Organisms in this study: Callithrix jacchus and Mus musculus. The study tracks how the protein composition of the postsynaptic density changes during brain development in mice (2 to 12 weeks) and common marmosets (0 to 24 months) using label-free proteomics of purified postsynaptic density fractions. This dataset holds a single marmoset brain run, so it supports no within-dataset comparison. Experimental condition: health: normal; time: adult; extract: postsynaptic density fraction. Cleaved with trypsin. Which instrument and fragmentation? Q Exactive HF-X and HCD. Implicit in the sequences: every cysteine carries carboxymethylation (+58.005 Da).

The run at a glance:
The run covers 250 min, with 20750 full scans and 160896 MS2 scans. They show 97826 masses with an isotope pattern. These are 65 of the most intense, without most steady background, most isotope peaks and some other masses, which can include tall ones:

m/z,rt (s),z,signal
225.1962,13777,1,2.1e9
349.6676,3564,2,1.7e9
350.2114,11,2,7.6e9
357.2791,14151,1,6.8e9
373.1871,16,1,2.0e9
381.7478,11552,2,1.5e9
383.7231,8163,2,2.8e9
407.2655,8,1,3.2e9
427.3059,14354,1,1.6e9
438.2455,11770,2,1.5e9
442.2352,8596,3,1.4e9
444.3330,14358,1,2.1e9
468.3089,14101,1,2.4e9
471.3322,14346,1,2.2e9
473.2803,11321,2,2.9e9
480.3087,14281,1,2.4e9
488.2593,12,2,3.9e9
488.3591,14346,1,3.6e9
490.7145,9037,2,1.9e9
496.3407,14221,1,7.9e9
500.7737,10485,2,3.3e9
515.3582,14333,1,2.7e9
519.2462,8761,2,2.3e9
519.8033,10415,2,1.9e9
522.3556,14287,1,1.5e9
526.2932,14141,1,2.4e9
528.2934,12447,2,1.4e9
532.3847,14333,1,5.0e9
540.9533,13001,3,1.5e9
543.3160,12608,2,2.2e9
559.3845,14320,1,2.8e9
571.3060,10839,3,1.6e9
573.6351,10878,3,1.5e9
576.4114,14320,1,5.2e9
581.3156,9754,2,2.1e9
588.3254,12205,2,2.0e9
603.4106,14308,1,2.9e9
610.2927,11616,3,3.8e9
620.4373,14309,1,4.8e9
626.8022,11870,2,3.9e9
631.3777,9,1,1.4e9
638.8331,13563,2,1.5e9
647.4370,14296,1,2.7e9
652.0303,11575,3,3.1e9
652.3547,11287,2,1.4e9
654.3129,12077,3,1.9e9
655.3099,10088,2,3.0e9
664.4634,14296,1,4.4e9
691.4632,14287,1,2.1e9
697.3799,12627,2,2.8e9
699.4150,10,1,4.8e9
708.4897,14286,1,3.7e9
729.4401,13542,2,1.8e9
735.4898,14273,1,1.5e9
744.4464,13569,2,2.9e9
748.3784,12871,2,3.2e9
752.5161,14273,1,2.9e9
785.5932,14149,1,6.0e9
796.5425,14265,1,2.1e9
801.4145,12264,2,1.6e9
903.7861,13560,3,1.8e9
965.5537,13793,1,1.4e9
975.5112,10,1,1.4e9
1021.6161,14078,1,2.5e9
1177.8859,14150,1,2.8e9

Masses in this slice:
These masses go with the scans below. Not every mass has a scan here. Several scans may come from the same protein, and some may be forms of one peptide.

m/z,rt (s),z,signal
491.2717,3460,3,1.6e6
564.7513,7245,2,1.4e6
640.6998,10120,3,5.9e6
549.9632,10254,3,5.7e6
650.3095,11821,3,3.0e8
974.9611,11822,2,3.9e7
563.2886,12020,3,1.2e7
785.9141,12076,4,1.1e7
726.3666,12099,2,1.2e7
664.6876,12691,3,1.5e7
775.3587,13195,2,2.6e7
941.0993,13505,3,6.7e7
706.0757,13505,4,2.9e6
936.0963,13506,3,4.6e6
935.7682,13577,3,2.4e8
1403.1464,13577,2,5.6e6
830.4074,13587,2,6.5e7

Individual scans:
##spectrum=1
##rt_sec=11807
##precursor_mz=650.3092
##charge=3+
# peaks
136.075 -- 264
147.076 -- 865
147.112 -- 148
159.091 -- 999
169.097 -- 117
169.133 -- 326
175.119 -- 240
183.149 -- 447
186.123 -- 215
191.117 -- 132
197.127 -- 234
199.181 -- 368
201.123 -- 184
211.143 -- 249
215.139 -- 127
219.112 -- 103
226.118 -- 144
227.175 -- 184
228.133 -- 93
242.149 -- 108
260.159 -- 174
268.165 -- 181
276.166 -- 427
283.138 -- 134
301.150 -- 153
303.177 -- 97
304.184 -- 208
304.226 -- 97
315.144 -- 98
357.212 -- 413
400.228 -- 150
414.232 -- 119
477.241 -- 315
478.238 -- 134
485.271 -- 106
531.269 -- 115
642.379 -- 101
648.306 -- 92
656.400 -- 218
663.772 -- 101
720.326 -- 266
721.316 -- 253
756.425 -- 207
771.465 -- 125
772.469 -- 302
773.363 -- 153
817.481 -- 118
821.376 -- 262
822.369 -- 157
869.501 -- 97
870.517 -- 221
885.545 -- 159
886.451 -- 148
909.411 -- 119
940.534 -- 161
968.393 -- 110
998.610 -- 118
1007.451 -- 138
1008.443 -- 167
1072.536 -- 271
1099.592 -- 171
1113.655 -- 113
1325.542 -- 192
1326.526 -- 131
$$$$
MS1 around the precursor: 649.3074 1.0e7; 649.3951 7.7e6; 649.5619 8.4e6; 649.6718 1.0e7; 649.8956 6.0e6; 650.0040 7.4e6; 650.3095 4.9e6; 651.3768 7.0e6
Fragment annotation: 147.076 is y1 +Q, 260.159 is y2 +L, 357.212 is y3 +P, 315.144 is b2 +WQ, 1325.542 is b11, 242.149 is y2-H2O, 226.118 is GAP internal, 268.165 is APV internal, 159.091 is immonium W
Leading candidate: WQNVHFHCSGAPVAPLQ
Probability: 90%

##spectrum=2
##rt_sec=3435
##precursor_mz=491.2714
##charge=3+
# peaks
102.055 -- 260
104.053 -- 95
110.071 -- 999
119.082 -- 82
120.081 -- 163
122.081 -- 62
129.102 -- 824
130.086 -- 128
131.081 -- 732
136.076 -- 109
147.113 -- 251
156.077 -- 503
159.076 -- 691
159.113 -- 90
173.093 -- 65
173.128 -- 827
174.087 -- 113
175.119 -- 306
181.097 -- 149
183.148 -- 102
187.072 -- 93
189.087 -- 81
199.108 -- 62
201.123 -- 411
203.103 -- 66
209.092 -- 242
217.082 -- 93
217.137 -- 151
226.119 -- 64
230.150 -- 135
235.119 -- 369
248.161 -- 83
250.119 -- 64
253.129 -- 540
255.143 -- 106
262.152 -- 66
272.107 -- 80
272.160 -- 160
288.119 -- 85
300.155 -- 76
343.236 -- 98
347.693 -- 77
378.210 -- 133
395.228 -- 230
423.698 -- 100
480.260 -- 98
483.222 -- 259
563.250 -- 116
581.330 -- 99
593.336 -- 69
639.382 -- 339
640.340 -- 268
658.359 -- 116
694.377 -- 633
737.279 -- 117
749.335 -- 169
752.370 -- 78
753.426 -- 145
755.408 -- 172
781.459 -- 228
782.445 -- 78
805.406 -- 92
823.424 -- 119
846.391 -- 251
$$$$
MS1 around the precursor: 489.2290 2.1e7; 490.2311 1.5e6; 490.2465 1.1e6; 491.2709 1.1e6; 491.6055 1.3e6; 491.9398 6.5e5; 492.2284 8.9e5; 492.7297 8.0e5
Fragment annotation: 156.077 is y1 +H, 253.129 is y2 +P, 480.260 is y4 +LN, 593.336 is y5 +I, 694.377 is y6 +T, 347.693 is y6^2, 235.119 is y2-H2O, 262.152 is b5-NH3^2, 174.087 is a2, 110.071 is immonium H
Leading candidate: NSKPIHTTILNPH
Probability: 45%
Close rivals: something else, probability 55%

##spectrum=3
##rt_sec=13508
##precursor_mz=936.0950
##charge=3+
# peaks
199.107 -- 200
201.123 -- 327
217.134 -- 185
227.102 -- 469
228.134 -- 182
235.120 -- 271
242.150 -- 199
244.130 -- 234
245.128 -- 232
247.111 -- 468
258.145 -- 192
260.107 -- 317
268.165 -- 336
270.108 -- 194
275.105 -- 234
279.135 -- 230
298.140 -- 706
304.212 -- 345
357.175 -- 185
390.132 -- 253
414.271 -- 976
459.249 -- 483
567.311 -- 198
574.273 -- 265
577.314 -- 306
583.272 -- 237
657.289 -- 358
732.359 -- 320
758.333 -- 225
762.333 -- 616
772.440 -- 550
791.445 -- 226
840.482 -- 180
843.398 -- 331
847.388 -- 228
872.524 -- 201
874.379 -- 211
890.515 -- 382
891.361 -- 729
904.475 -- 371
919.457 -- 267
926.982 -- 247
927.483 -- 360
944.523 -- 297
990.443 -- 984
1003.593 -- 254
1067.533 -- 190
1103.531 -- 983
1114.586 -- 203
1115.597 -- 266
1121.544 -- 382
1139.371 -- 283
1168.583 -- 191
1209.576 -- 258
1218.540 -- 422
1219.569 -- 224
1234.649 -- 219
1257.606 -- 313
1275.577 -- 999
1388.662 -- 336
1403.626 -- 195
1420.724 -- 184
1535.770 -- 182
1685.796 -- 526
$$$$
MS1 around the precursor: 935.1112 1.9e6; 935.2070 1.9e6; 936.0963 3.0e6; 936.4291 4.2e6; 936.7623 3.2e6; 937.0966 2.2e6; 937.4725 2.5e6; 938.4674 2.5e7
Fragment annotation: 459.249 is y3 +FHR, 574.273 is y4 +D, 762.333 is y6 +GM, 990.443 is y8 +VE, 1103.531 is y9 +L, 1275.577 is y11 +GN(+0.98), 1388.662 is y12 +L, 1685.796 is y15 +PEA, 843.398 is y15^2, 275.105 is b2 +IC, 390.132 is b3 +D, 657.289 is b6 +PGL, 758.333 is b7 +T, 1218.540 is b11, 247.111 is a2, 1403.626 is p^2, 242.150 is ALG internal, 268.165 is PGL internal, 270.108 is DPG internal, 298.140 is PEA internal, 357.175 is ALGN(+0.98) internal, 583.272 is PEALGN(+0.98) internal
Leading candidate: ICDPGLTSFEPEALGN(+0.98)LVEGMDFHR
Probability: 98%

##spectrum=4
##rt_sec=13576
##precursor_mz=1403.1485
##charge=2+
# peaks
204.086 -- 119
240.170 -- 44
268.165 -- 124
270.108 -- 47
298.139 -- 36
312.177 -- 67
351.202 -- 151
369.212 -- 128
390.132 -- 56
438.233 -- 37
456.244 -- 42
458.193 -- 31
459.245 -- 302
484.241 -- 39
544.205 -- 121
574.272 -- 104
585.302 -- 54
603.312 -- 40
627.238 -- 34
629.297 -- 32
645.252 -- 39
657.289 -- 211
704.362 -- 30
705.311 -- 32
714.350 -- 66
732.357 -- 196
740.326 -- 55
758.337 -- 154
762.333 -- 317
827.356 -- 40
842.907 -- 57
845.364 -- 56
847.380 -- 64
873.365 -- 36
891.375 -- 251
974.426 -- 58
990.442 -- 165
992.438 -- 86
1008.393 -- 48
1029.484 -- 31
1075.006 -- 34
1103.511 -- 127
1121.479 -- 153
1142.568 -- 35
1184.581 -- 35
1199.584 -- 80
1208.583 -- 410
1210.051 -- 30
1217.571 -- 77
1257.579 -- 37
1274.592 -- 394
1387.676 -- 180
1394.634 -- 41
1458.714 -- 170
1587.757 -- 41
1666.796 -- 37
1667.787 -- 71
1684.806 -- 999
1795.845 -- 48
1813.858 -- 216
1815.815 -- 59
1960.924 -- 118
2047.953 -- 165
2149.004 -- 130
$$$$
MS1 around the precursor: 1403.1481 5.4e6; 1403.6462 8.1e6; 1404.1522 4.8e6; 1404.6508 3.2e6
Against scan 3, this peptide measures about 0.98 Da lighter. The peaks in common include scan 3's b3, b6, b7, y3, y4, y6 and y8. Moved by the same mass, divided by the ion's charge: that scan's y11 to 1274.592, y12 to 1387.676, y15 to 1684.806, y15^2 to 842.907.
Fragment annotation: 312.177 is y2 +HR, 459.245 is y3 +F, 574.272 is y4 +D, 705.311 is y5 +M, 762.333 is y6 +G, 891.375 is y7 +E, 990.442 is y8 +V, 1217.571 is y10 +NL, 1274.592 is y11 +G, 1387.676 is y12 +L, 1458.714 is y13 +A, 1587.757 is y14 +E, 1684.806 is y15 +P, 842.907 is y15^2, 1813.858 is y16 +E, 1960.924 is y17 +F, 2047.953 is y18 +S, 2149.004 is y19 +T, 1075.006 is y19^2, 1208.583 is y22^2 +PGL, 390.132 is b3 +ICD, 544.205 is b5 +PG, 657.289 is b6 +L, 758.337 is b7 +T, 845.364 is b8 +S, 992.438 is b9 +F, 1121.479 is b10 +E, 873.365 is y7-H2O, 1666.796 is y15-H2O, 1667.787 is y15-NH3, 1795.845 is y16-H2O, 740.326 is b7-H2O, 827.356 is b8-H2O, 974.426 is b9-H2O, 629.297 is a6, 1394.634 is p-NH3^2, 268.165 is PGL internal, 270.108 is DPG internal, 298.139 is PEA internal, 369.212 is PGLT internal, 456.244 is NLVE internal, 603.312 is PGLTSF internal
Leading candidate: ICDPGLTSFEPEALGNLVEGMDFHR
Probability: 99%

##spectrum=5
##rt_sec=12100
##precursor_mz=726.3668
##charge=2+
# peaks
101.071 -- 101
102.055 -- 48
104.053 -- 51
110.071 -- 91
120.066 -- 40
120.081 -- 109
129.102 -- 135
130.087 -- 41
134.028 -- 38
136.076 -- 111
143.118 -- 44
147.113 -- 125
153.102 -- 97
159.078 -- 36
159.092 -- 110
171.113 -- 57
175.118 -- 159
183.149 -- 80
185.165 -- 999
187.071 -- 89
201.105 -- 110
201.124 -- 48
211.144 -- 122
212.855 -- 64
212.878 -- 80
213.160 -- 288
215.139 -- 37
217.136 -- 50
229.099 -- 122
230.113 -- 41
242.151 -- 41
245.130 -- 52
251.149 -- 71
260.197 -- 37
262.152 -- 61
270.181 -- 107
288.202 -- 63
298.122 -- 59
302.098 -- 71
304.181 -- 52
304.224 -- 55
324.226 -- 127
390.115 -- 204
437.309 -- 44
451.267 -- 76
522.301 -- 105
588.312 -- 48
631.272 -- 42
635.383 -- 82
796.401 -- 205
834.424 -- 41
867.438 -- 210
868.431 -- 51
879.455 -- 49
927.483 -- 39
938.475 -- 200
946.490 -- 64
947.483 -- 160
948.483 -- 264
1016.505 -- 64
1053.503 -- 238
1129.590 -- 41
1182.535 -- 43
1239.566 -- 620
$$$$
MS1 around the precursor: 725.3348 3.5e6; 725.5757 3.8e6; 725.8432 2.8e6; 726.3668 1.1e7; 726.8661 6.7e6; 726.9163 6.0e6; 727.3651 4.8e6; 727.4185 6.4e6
Fragment annotation: 175.118 is y1 +R, 288.202 is y2 +I, 451.267 is y3 +Y, 522.301 is y4 +A, 635.383 is y5 +I, 796.401 is y6 +C, 867.438 is y7 +A, 938.475 is y8 +A, 1053.503 is y9 +D, 1182.535 is y10 +E, 1239.566 is y11 +G, 213.160 is b2 +VI, 270.181 is b3 +G, 185.165 is a2, 143.118 is IG-CO internal, 159.078 is GE-CO internal, 171.113 is IG internal, 187.071 is GE internal, 302.098 is GED internal, 102.055 is immonium E, 136.076 is immonium Y
Leading candidate: VIGEDAACIAYIR
Probability: 99%

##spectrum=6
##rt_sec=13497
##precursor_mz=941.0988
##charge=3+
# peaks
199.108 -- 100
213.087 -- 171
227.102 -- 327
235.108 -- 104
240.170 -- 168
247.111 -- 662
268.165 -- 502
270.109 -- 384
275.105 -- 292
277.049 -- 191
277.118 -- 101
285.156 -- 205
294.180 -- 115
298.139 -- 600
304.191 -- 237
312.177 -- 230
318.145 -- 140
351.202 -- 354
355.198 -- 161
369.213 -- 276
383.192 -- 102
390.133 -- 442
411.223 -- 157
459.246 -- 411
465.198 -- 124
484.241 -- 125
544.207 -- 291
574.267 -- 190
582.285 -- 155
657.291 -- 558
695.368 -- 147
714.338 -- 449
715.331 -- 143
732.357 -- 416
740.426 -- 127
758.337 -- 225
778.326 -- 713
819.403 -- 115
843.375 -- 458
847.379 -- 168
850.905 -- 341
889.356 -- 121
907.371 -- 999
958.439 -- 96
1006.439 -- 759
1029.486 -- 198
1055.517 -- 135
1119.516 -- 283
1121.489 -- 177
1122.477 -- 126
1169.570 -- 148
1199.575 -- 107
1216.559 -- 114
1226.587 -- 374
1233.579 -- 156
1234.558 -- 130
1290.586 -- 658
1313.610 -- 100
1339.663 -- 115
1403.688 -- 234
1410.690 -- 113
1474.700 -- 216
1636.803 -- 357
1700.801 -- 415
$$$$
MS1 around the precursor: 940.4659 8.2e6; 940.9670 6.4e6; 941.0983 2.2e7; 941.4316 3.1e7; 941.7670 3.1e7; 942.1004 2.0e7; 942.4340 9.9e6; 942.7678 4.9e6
Compared with scan 4, this peptide measures about 15.99 Da heavier. Recurring here: scan 4's b3, b5, b6, b7, b10, y2, y3 and y4. Moved by the same mass: scan 4's y6 to 778.326, y7 to 907.371, y8 to 1006.439, y10 to 1233.579, y11 to 1290.586.
Fragment annotation: 312.177 is y2 +HR, 459.246 is y3 +F, 574.267 is y4 +D, 778.326 is y6 +GM(+15.99), 907.371 is y7 +E, 1006.439 is y8 +V, 1119.516 is y9 +L, 1233.579 is y10 +N, 1290.586 is y11 +G, 1474.700 is y13 +AL, 1700.801 is y15 +PE, 850.905 is y15^2, 275.105 is b2 +IC, 390.133 is b3 +D, 544.207 is b5 +PG, 657.291 is b6 +L, 758.337 is b7 +T, 1121.489 is b10 +SFE, 843.375 is y7-CH4SO, 889.356 is y7-H2O, 1055.517 is y9-CH4SO, 1169.570 is y10-CH4SO, 1226.587 is y11-CH4SO, 1339.663 is y12-CH4SO, 1636.803 is y15-CH4SO, 247.111 is a2, 199.108 is EP-CO internal, 213.087 is DP internal, 227.102 is EP internal, 235.108 is SF internal, 268.165 is PGL internal, 270.109 is DPG internal, 277.049 is CD internal, 277.118 is FE internal, 285.156 is LGN internal, 298.139 is PEA internal, 369.213 is PGLT internal, 383.192 is DPGL internal, 411.223 is PEAL internal, 465.198 is TSFE internal, 582.285 is PEALGN internal
Leading candidate: ICDPGLTSFEPEALGNLVEGM(+15.99)DFHR
Probability: 99%

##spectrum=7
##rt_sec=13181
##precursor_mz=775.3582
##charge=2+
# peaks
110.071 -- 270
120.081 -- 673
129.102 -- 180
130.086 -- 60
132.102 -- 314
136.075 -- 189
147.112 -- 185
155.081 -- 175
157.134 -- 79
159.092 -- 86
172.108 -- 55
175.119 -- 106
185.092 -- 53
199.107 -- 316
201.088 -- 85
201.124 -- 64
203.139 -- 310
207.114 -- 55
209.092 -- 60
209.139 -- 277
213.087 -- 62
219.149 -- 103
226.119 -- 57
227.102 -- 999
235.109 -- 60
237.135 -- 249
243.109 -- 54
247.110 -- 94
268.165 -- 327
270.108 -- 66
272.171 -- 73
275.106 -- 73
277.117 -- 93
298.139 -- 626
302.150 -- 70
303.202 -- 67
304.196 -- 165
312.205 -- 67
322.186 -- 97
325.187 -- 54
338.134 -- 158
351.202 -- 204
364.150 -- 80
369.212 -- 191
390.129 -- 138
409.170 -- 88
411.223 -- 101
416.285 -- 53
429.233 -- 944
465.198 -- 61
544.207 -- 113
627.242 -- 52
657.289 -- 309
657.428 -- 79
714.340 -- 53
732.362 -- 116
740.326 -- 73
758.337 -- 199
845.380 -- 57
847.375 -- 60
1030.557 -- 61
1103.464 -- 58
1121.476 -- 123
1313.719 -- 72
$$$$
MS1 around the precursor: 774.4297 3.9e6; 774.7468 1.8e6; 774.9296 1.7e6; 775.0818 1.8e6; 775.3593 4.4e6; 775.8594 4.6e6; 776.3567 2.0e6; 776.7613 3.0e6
Against scan 4, this peptide measures about 1255.58 Da lighter. Recurring here: that scan's b3, b5, b6, b7 and b10. Shifted by that mass: that scan's y13 to 203.139 (y2 here), y15 to 429.233 (y4 here).
Fragment annotation: 132.102 is y1 +L, 203.139 is y2 +A, 429.233 is y4 +PE, 275.106 is b2 +IC, 390.129 is b3 +D, 544.207 is b5 +PG, 657.289 is b6 +L, 758.337 is b7 +T, 1121.476 is b10 +SFE, 411.223 is y4-H2O, 740.326 is b7-H2O, 1103.464 is b10-H2O, 247.110 is a2, 268.165 is PGL internal, 270.108 is DPG internal, 298.139 is PEA internal, 364.150 is SFE internal, 369.212 is PGLT internal, 465.198 is TSFE internal, 120.081 is immonium F
Leading candidate: ICDPGLTSFEPEAL
Probability: 99%

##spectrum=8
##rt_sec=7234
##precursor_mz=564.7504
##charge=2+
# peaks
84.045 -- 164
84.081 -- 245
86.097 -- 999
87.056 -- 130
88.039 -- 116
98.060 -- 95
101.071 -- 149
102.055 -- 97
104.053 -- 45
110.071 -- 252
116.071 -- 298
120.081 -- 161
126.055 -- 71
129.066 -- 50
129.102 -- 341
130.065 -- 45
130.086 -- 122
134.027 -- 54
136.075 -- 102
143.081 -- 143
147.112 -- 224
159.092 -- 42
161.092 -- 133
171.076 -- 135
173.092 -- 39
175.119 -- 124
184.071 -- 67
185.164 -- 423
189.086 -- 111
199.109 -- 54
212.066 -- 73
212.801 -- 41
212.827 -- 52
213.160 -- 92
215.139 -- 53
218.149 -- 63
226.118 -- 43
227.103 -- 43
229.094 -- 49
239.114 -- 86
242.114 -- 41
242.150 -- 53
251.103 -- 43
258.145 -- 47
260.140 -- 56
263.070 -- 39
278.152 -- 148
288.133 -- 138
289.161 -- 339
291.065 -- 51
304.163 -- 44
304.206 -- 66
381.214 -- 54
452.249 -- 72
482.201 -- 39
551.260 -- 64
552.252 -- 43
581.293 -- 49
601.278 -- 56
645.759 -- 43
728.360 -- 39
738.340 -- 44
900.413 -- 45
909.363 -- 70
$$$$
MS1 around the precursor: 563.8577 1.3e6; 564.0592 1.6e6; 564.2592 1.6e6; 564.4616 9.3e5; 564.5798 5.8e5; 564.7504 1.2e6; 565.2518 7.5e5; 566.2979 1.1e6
Fragment annotation: 147.112 is y1 +K, 218.149 is y2 +A, 381.214 is y3 +Y, 452.249 is y4 +A, 581.293 is y5 +E, 728.360 is y6 +F, 900.413 is y8 +GD, 229.094 is b2 +NN, 129.102 is y1-H2O, 130.086 is y1-NH3, 212.066 is b2-NH3, 87.056 is a1, 84.045 is immonium E-H2O, 84.081 is immonium K-NH3, 88.039 is immonium D, 102.055 is immonium E, 120.081 is immonium F, 136.075 is immonium Y
Leading candidate: NNGDFEAYAK
Probability: 98%

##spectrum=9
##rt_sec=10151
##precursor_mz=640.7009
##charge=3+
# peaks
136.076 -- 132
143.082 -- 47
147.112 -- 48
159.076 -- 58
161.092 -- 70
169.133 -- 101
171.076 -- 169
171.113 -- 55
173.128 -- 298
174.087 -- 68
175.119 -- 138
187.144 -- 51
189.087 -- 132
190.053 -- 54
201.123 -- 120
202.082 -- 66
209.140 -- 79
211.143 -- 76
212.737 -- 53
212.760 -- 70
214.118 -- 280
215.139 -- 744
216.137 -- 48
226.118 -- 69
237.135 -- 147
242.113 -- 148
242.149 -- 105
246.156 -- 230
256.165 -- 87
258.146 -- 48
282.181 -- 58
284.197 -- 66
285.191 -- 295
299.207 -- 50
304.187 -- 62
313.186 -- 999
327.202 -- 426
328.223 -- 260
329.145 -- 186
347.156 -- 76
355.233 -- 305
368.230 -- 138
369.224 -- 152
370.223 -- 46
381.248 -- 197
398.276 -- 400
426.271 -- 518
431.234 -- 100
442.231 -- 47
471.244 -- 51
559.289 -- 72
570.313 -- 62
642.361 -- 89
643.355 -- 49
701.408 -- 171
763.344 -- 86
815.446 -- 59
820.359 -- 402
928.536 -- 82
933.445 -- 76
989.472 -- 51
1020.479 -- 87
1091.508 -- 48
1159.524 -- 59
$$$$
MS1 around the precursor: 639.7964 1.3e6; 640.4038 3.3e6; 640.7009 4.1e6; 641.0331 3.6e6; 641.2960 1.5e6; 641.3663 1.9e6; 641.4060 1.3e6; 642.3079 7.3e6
Fragment annotation: 368.230 is y3 +HVI, 701.408 is y6 +PHV, 815.446 is y7 +N, 928.536 is y8 +L, 202.082 is b2 +NS, 214.118 is b4^2 +KP, 431.234 is b8-H2O^2, 174.087 is a2
Leading candidate: NSKPIHTTILNPHVHVI
Probability: 70%
Close rivals: something else, probability 30%

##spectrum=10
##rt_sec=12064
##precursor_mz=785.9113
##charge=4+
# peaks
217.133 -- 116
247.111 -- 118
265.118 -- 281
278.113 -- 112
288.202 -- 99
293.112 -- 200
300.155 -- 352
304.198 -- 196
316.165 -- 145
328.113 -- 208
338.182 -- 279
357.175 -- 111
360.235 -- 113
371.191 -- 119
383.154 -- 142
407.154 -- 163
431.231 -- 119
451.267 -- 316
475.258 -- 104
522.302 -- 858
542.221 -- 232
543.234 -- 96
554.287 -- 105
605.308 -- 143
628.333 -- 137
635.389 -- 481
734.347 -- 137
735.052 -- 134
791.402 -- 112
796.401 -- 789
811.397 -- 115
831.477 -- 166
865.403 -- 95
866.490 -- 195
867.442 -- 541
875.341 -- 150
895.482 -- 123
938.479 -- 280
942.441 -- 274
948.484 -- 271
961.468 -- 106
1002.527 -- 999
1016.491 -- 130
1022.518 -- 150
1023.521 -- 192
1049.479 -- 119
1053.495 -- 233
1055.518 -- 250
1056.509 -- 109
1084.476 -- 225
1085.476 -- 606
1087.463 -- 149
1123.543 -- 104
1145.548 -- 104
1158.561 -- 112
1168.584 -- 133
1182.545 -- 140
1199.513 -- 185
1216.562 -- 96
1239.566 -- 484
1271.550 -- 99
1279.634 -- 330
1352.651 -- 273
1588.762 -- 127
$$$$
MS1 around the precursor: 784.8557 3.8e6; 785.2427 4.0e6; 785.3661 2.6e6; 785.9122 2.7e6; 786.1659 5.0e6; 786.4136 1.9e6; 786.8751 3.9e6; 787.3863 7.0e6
Against scan 5, the neutral mass is about 1688.90 Da heavier. Shared peaks include that scan's y4, y5, y6, y7, y8, y9, y10 and y11.
Fragment annotation: 288.202 is y2 +IR, 451.267 is y3 +Y, 522.302 is y4 +A, 635.389 is y5 +I, 796.401 is y6 +C, 867.442 is y7 +A, 938.479 is y8 +A, 1053.495 is y9 +D, 1182.545 is y10 +E, 1239.566 is y11 +G, 1352.651 is y12 +I, 1588.762 is y14 +HV, 961.468 is y17^2 +PHV, 735.052 is b20^3, 431.231 is b8-H2O^2, 300.155 is IGE internal
Leading candidate: NSKPIHTTILNPHVHVIGEDAACIAYIR
Probability: 90%

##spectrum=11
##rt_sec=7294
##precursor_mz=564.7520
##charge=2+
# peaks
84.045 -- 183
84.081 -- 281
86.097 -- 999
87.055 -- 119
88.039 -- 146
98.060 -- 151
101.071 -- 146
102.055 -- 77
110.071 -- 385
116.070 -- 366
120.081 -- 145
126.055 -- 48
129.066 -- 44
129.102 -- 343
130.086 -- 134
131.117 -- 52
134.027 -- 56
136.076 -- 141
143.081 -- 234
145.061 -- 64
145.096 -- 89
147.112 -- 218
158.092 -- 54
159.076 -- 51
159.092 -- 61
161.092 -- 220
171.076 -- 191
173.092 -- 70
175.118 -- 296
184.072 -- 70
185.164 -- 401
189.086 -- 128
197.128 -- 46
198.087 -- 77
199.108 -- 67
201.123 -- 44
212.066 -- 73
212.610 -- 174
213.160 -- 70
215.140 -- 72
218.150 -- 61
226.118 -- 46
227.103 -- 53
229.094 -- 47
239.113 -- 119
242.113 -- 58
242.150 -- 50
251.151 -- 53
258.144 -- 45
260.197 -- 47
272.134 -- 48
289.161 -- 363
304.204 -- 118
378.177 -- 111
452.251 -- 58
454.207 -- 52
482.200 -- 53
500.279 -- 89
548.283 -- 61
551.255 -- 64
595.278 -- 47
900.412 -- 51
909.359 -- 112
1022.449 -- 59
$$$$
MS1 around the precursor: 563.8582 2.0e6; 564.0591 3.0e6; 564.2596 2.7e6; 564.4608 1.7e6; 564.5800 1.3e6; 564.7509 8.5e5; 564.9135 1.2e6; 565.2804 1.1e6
Same precursor as scan 8. Recurring here: scan 8's b2, y1, y2, y4 and y8.
Fragment annotation: 147.112 is y1 +K, 218.150 is y2 +A, 452.251 is y4 +AY, 900.412 is y8, 229.094 is b2 +NN, 129.102 is y1-H2O, 130.086 is y1-NH3, 201.123 is y2-NH3, 212.066 is b2-NH3, 87.055 is a1, 84.045 is immonium E-H2O, 84.081 is immonium K-NH3, 88.039 is immonium D, 102.055 is immonium E, 120.081 is immonium F, 136.076 is immonium Y
Leading candidate: NNGDFEAYAK
Probability: 70%
Close rivals: something else, probability 30%

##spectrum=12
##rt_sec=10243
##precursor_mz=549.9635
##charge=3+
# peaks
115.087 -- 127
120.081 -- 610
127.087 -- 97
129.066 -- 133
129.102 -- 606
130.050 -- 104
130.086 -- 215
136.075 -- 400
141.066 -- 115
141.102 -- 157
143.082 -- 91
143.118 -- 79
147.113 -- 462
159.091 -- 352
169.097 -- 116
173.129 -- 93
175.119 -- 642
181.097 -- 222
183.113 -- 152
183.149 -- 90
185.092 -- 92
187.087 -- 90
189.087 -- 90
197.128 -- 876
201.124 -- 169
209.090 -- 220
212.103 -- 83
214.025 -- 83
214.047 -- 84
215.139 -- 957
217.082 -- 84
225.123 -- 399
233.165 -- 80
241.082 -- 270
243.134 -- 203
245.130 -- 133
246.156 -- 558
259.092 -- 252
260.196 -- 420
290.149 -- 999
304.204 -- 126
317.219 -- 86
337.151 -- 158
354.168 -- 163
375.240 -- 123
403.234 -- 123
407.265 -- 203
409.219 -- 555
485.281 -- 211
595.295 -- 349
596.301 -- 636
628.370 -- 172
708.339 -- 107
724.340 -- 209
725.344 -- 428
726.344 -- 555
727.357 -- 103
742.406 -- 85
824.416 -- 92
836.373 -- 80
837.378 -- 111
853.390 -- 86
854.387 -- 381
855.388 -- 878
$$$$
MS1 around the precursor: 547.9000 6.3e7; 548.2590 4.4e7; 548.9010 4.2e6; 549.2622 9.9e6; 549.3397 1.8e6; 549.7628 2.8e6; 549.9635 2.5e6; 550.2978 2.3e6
Fragment annotation: 147.113 is y1 +K, 260.196 is y2 +I, 317.219 is y3 +G, 628.370 is y6 +PVD, 742.406 is y7 +N, 129.102 is y1-H2O, 130.086 is y1-NH3, 209.090 is b2-H2O, 337.151 is b3-H2O
Leading candidate: EPQTTVIHNPVDGIK
Probability: 90%

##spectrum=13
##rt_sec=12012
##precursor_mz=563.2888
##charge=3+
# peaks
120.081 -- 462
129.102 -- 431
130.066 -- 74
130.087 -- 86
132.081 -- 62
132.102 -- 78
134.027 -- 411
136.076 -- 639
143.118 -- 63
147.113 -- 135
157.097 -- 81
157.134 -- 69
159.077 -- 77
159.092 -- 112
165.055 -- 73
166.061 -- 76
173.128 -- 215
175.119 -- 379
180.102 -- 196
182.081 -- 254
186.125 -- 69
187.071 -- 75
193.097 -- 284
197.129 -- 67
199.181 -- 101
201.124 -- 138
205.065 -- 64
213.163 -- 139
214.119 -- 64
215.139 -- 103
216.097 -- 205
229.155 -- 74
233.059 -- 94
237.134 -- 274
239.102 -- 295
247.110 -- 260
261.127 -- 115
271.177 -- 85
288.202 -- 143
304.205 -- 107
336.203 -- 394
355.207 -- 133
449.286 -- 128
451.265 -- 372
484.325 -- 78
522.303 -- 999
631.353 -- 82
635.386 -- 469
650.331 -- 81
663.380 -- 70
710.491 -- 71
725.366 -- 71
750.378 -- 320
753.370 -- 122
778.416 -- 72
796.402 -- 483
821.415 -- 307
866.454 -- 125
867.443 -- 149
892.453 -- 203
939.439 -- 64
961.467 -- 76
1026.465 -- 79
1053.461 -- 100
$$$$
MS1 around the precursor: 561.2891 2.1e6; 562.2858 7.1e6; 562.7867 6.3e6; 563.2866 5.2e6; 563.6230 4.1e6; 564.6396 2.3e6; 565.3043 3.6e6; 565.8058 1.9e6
Against scan 5, the neutral mass is about 236.13 Da heavier. The peaks in common include scan 5's y1, y2, y3, y4, y5, y6 and y7. Shifted by that mass: that scan's b2 to 449.286 (b4 here).
Fragment annotation: 175.119 is y1 +R, 288.202 is y2 +I, 451.265 is y3 +Y, 522.303 is y4 +A, 635.386 is y5 +I, 796.402 is y6 +C, 867.443 is y7 +A, 237.134 is b2 +VH, 336.203 is b3 +V, 449.286 is b4 +I, 750.378 is b7 +GED, 821.415 is b8 +A, 892.453 is b9 +A, 1053.461 is b10 +C, 271.177 is y2-NH3, 159.077 is GE-CO internal, 187.071 is GE internal, 205.065 is AC-CO internal, 233.059 is AC internal, 136.076 is immonium Y
Leading candidate: VHVIGEDAACIAYIR
Probability: 99%

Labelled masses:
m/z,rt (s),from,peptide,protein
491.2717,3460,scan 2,NSKPIHTTILNPH (only a guess),"CAMK2B (or a close relative), if the peptide is right"
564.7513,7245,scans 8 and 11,NNGDFEAYAK,CAMK2B
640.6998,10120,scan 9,NSKPIHTTILNPHVHVI (uncertain),"CAMK2B (or a close relative), if the peptide is right"
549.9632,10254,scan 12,EPQTTVIHNPVDGIK,CAMK2B
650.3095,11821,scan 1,WQNVHFHCSGAPVAPLQ,CAMK2B
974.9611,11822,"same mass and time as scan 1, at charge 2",WQNVHFHCSGAPVAPLQ,CAMK2B
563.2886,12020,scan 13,VHVIGEDAACIAYIR,CAMK2B (or a close relative)
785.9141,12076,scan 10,NSKPIHTTILNPHVHVIGEDAACIAYIR,CAMK2B (or a close relative)
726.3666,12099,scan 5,VIGEDAACIAYIR,CAMK2B (or a close relative)
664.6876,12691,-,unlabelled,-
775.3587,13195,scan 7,ICDPGLTSFEPEAL,CAMK2B (or a close relative)
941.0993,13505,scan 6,ICDPGLTSFEPEALGNLVEGM(+15.99)DFHR,CAMK2B
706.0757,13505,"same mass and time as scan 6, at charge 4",ICDPGLTSFEPEALGNLVEGM(+15.99)DFHR,CAMK2B
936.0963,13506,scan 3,ICDPGLTSFEPEALGN(+0.98)LVEGMDFHR,CAMK2B
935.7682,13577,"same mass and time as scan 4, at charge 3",ICDPGLTSFEPEALGNLVEGMDFHR,CAMK2B
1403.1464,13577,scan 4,ICDPGLTSFEPEALGNLVEGMDFHR,CAMK2B
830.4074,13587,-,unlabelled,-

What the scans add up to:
- Scans 1, 3, 4, 5, 6, 7, 8, 10, 12 and 13: 8 peptides of calcium/calmodulin-dependent protein kinase (CAMK2B, F7CW72). These scans cover residues 378-392, 550-584, 594-621 and 650-666 of its 666 residues. 4 of the peptides could also come from a close relative. Scans 2, 9 and 11 may belong here too.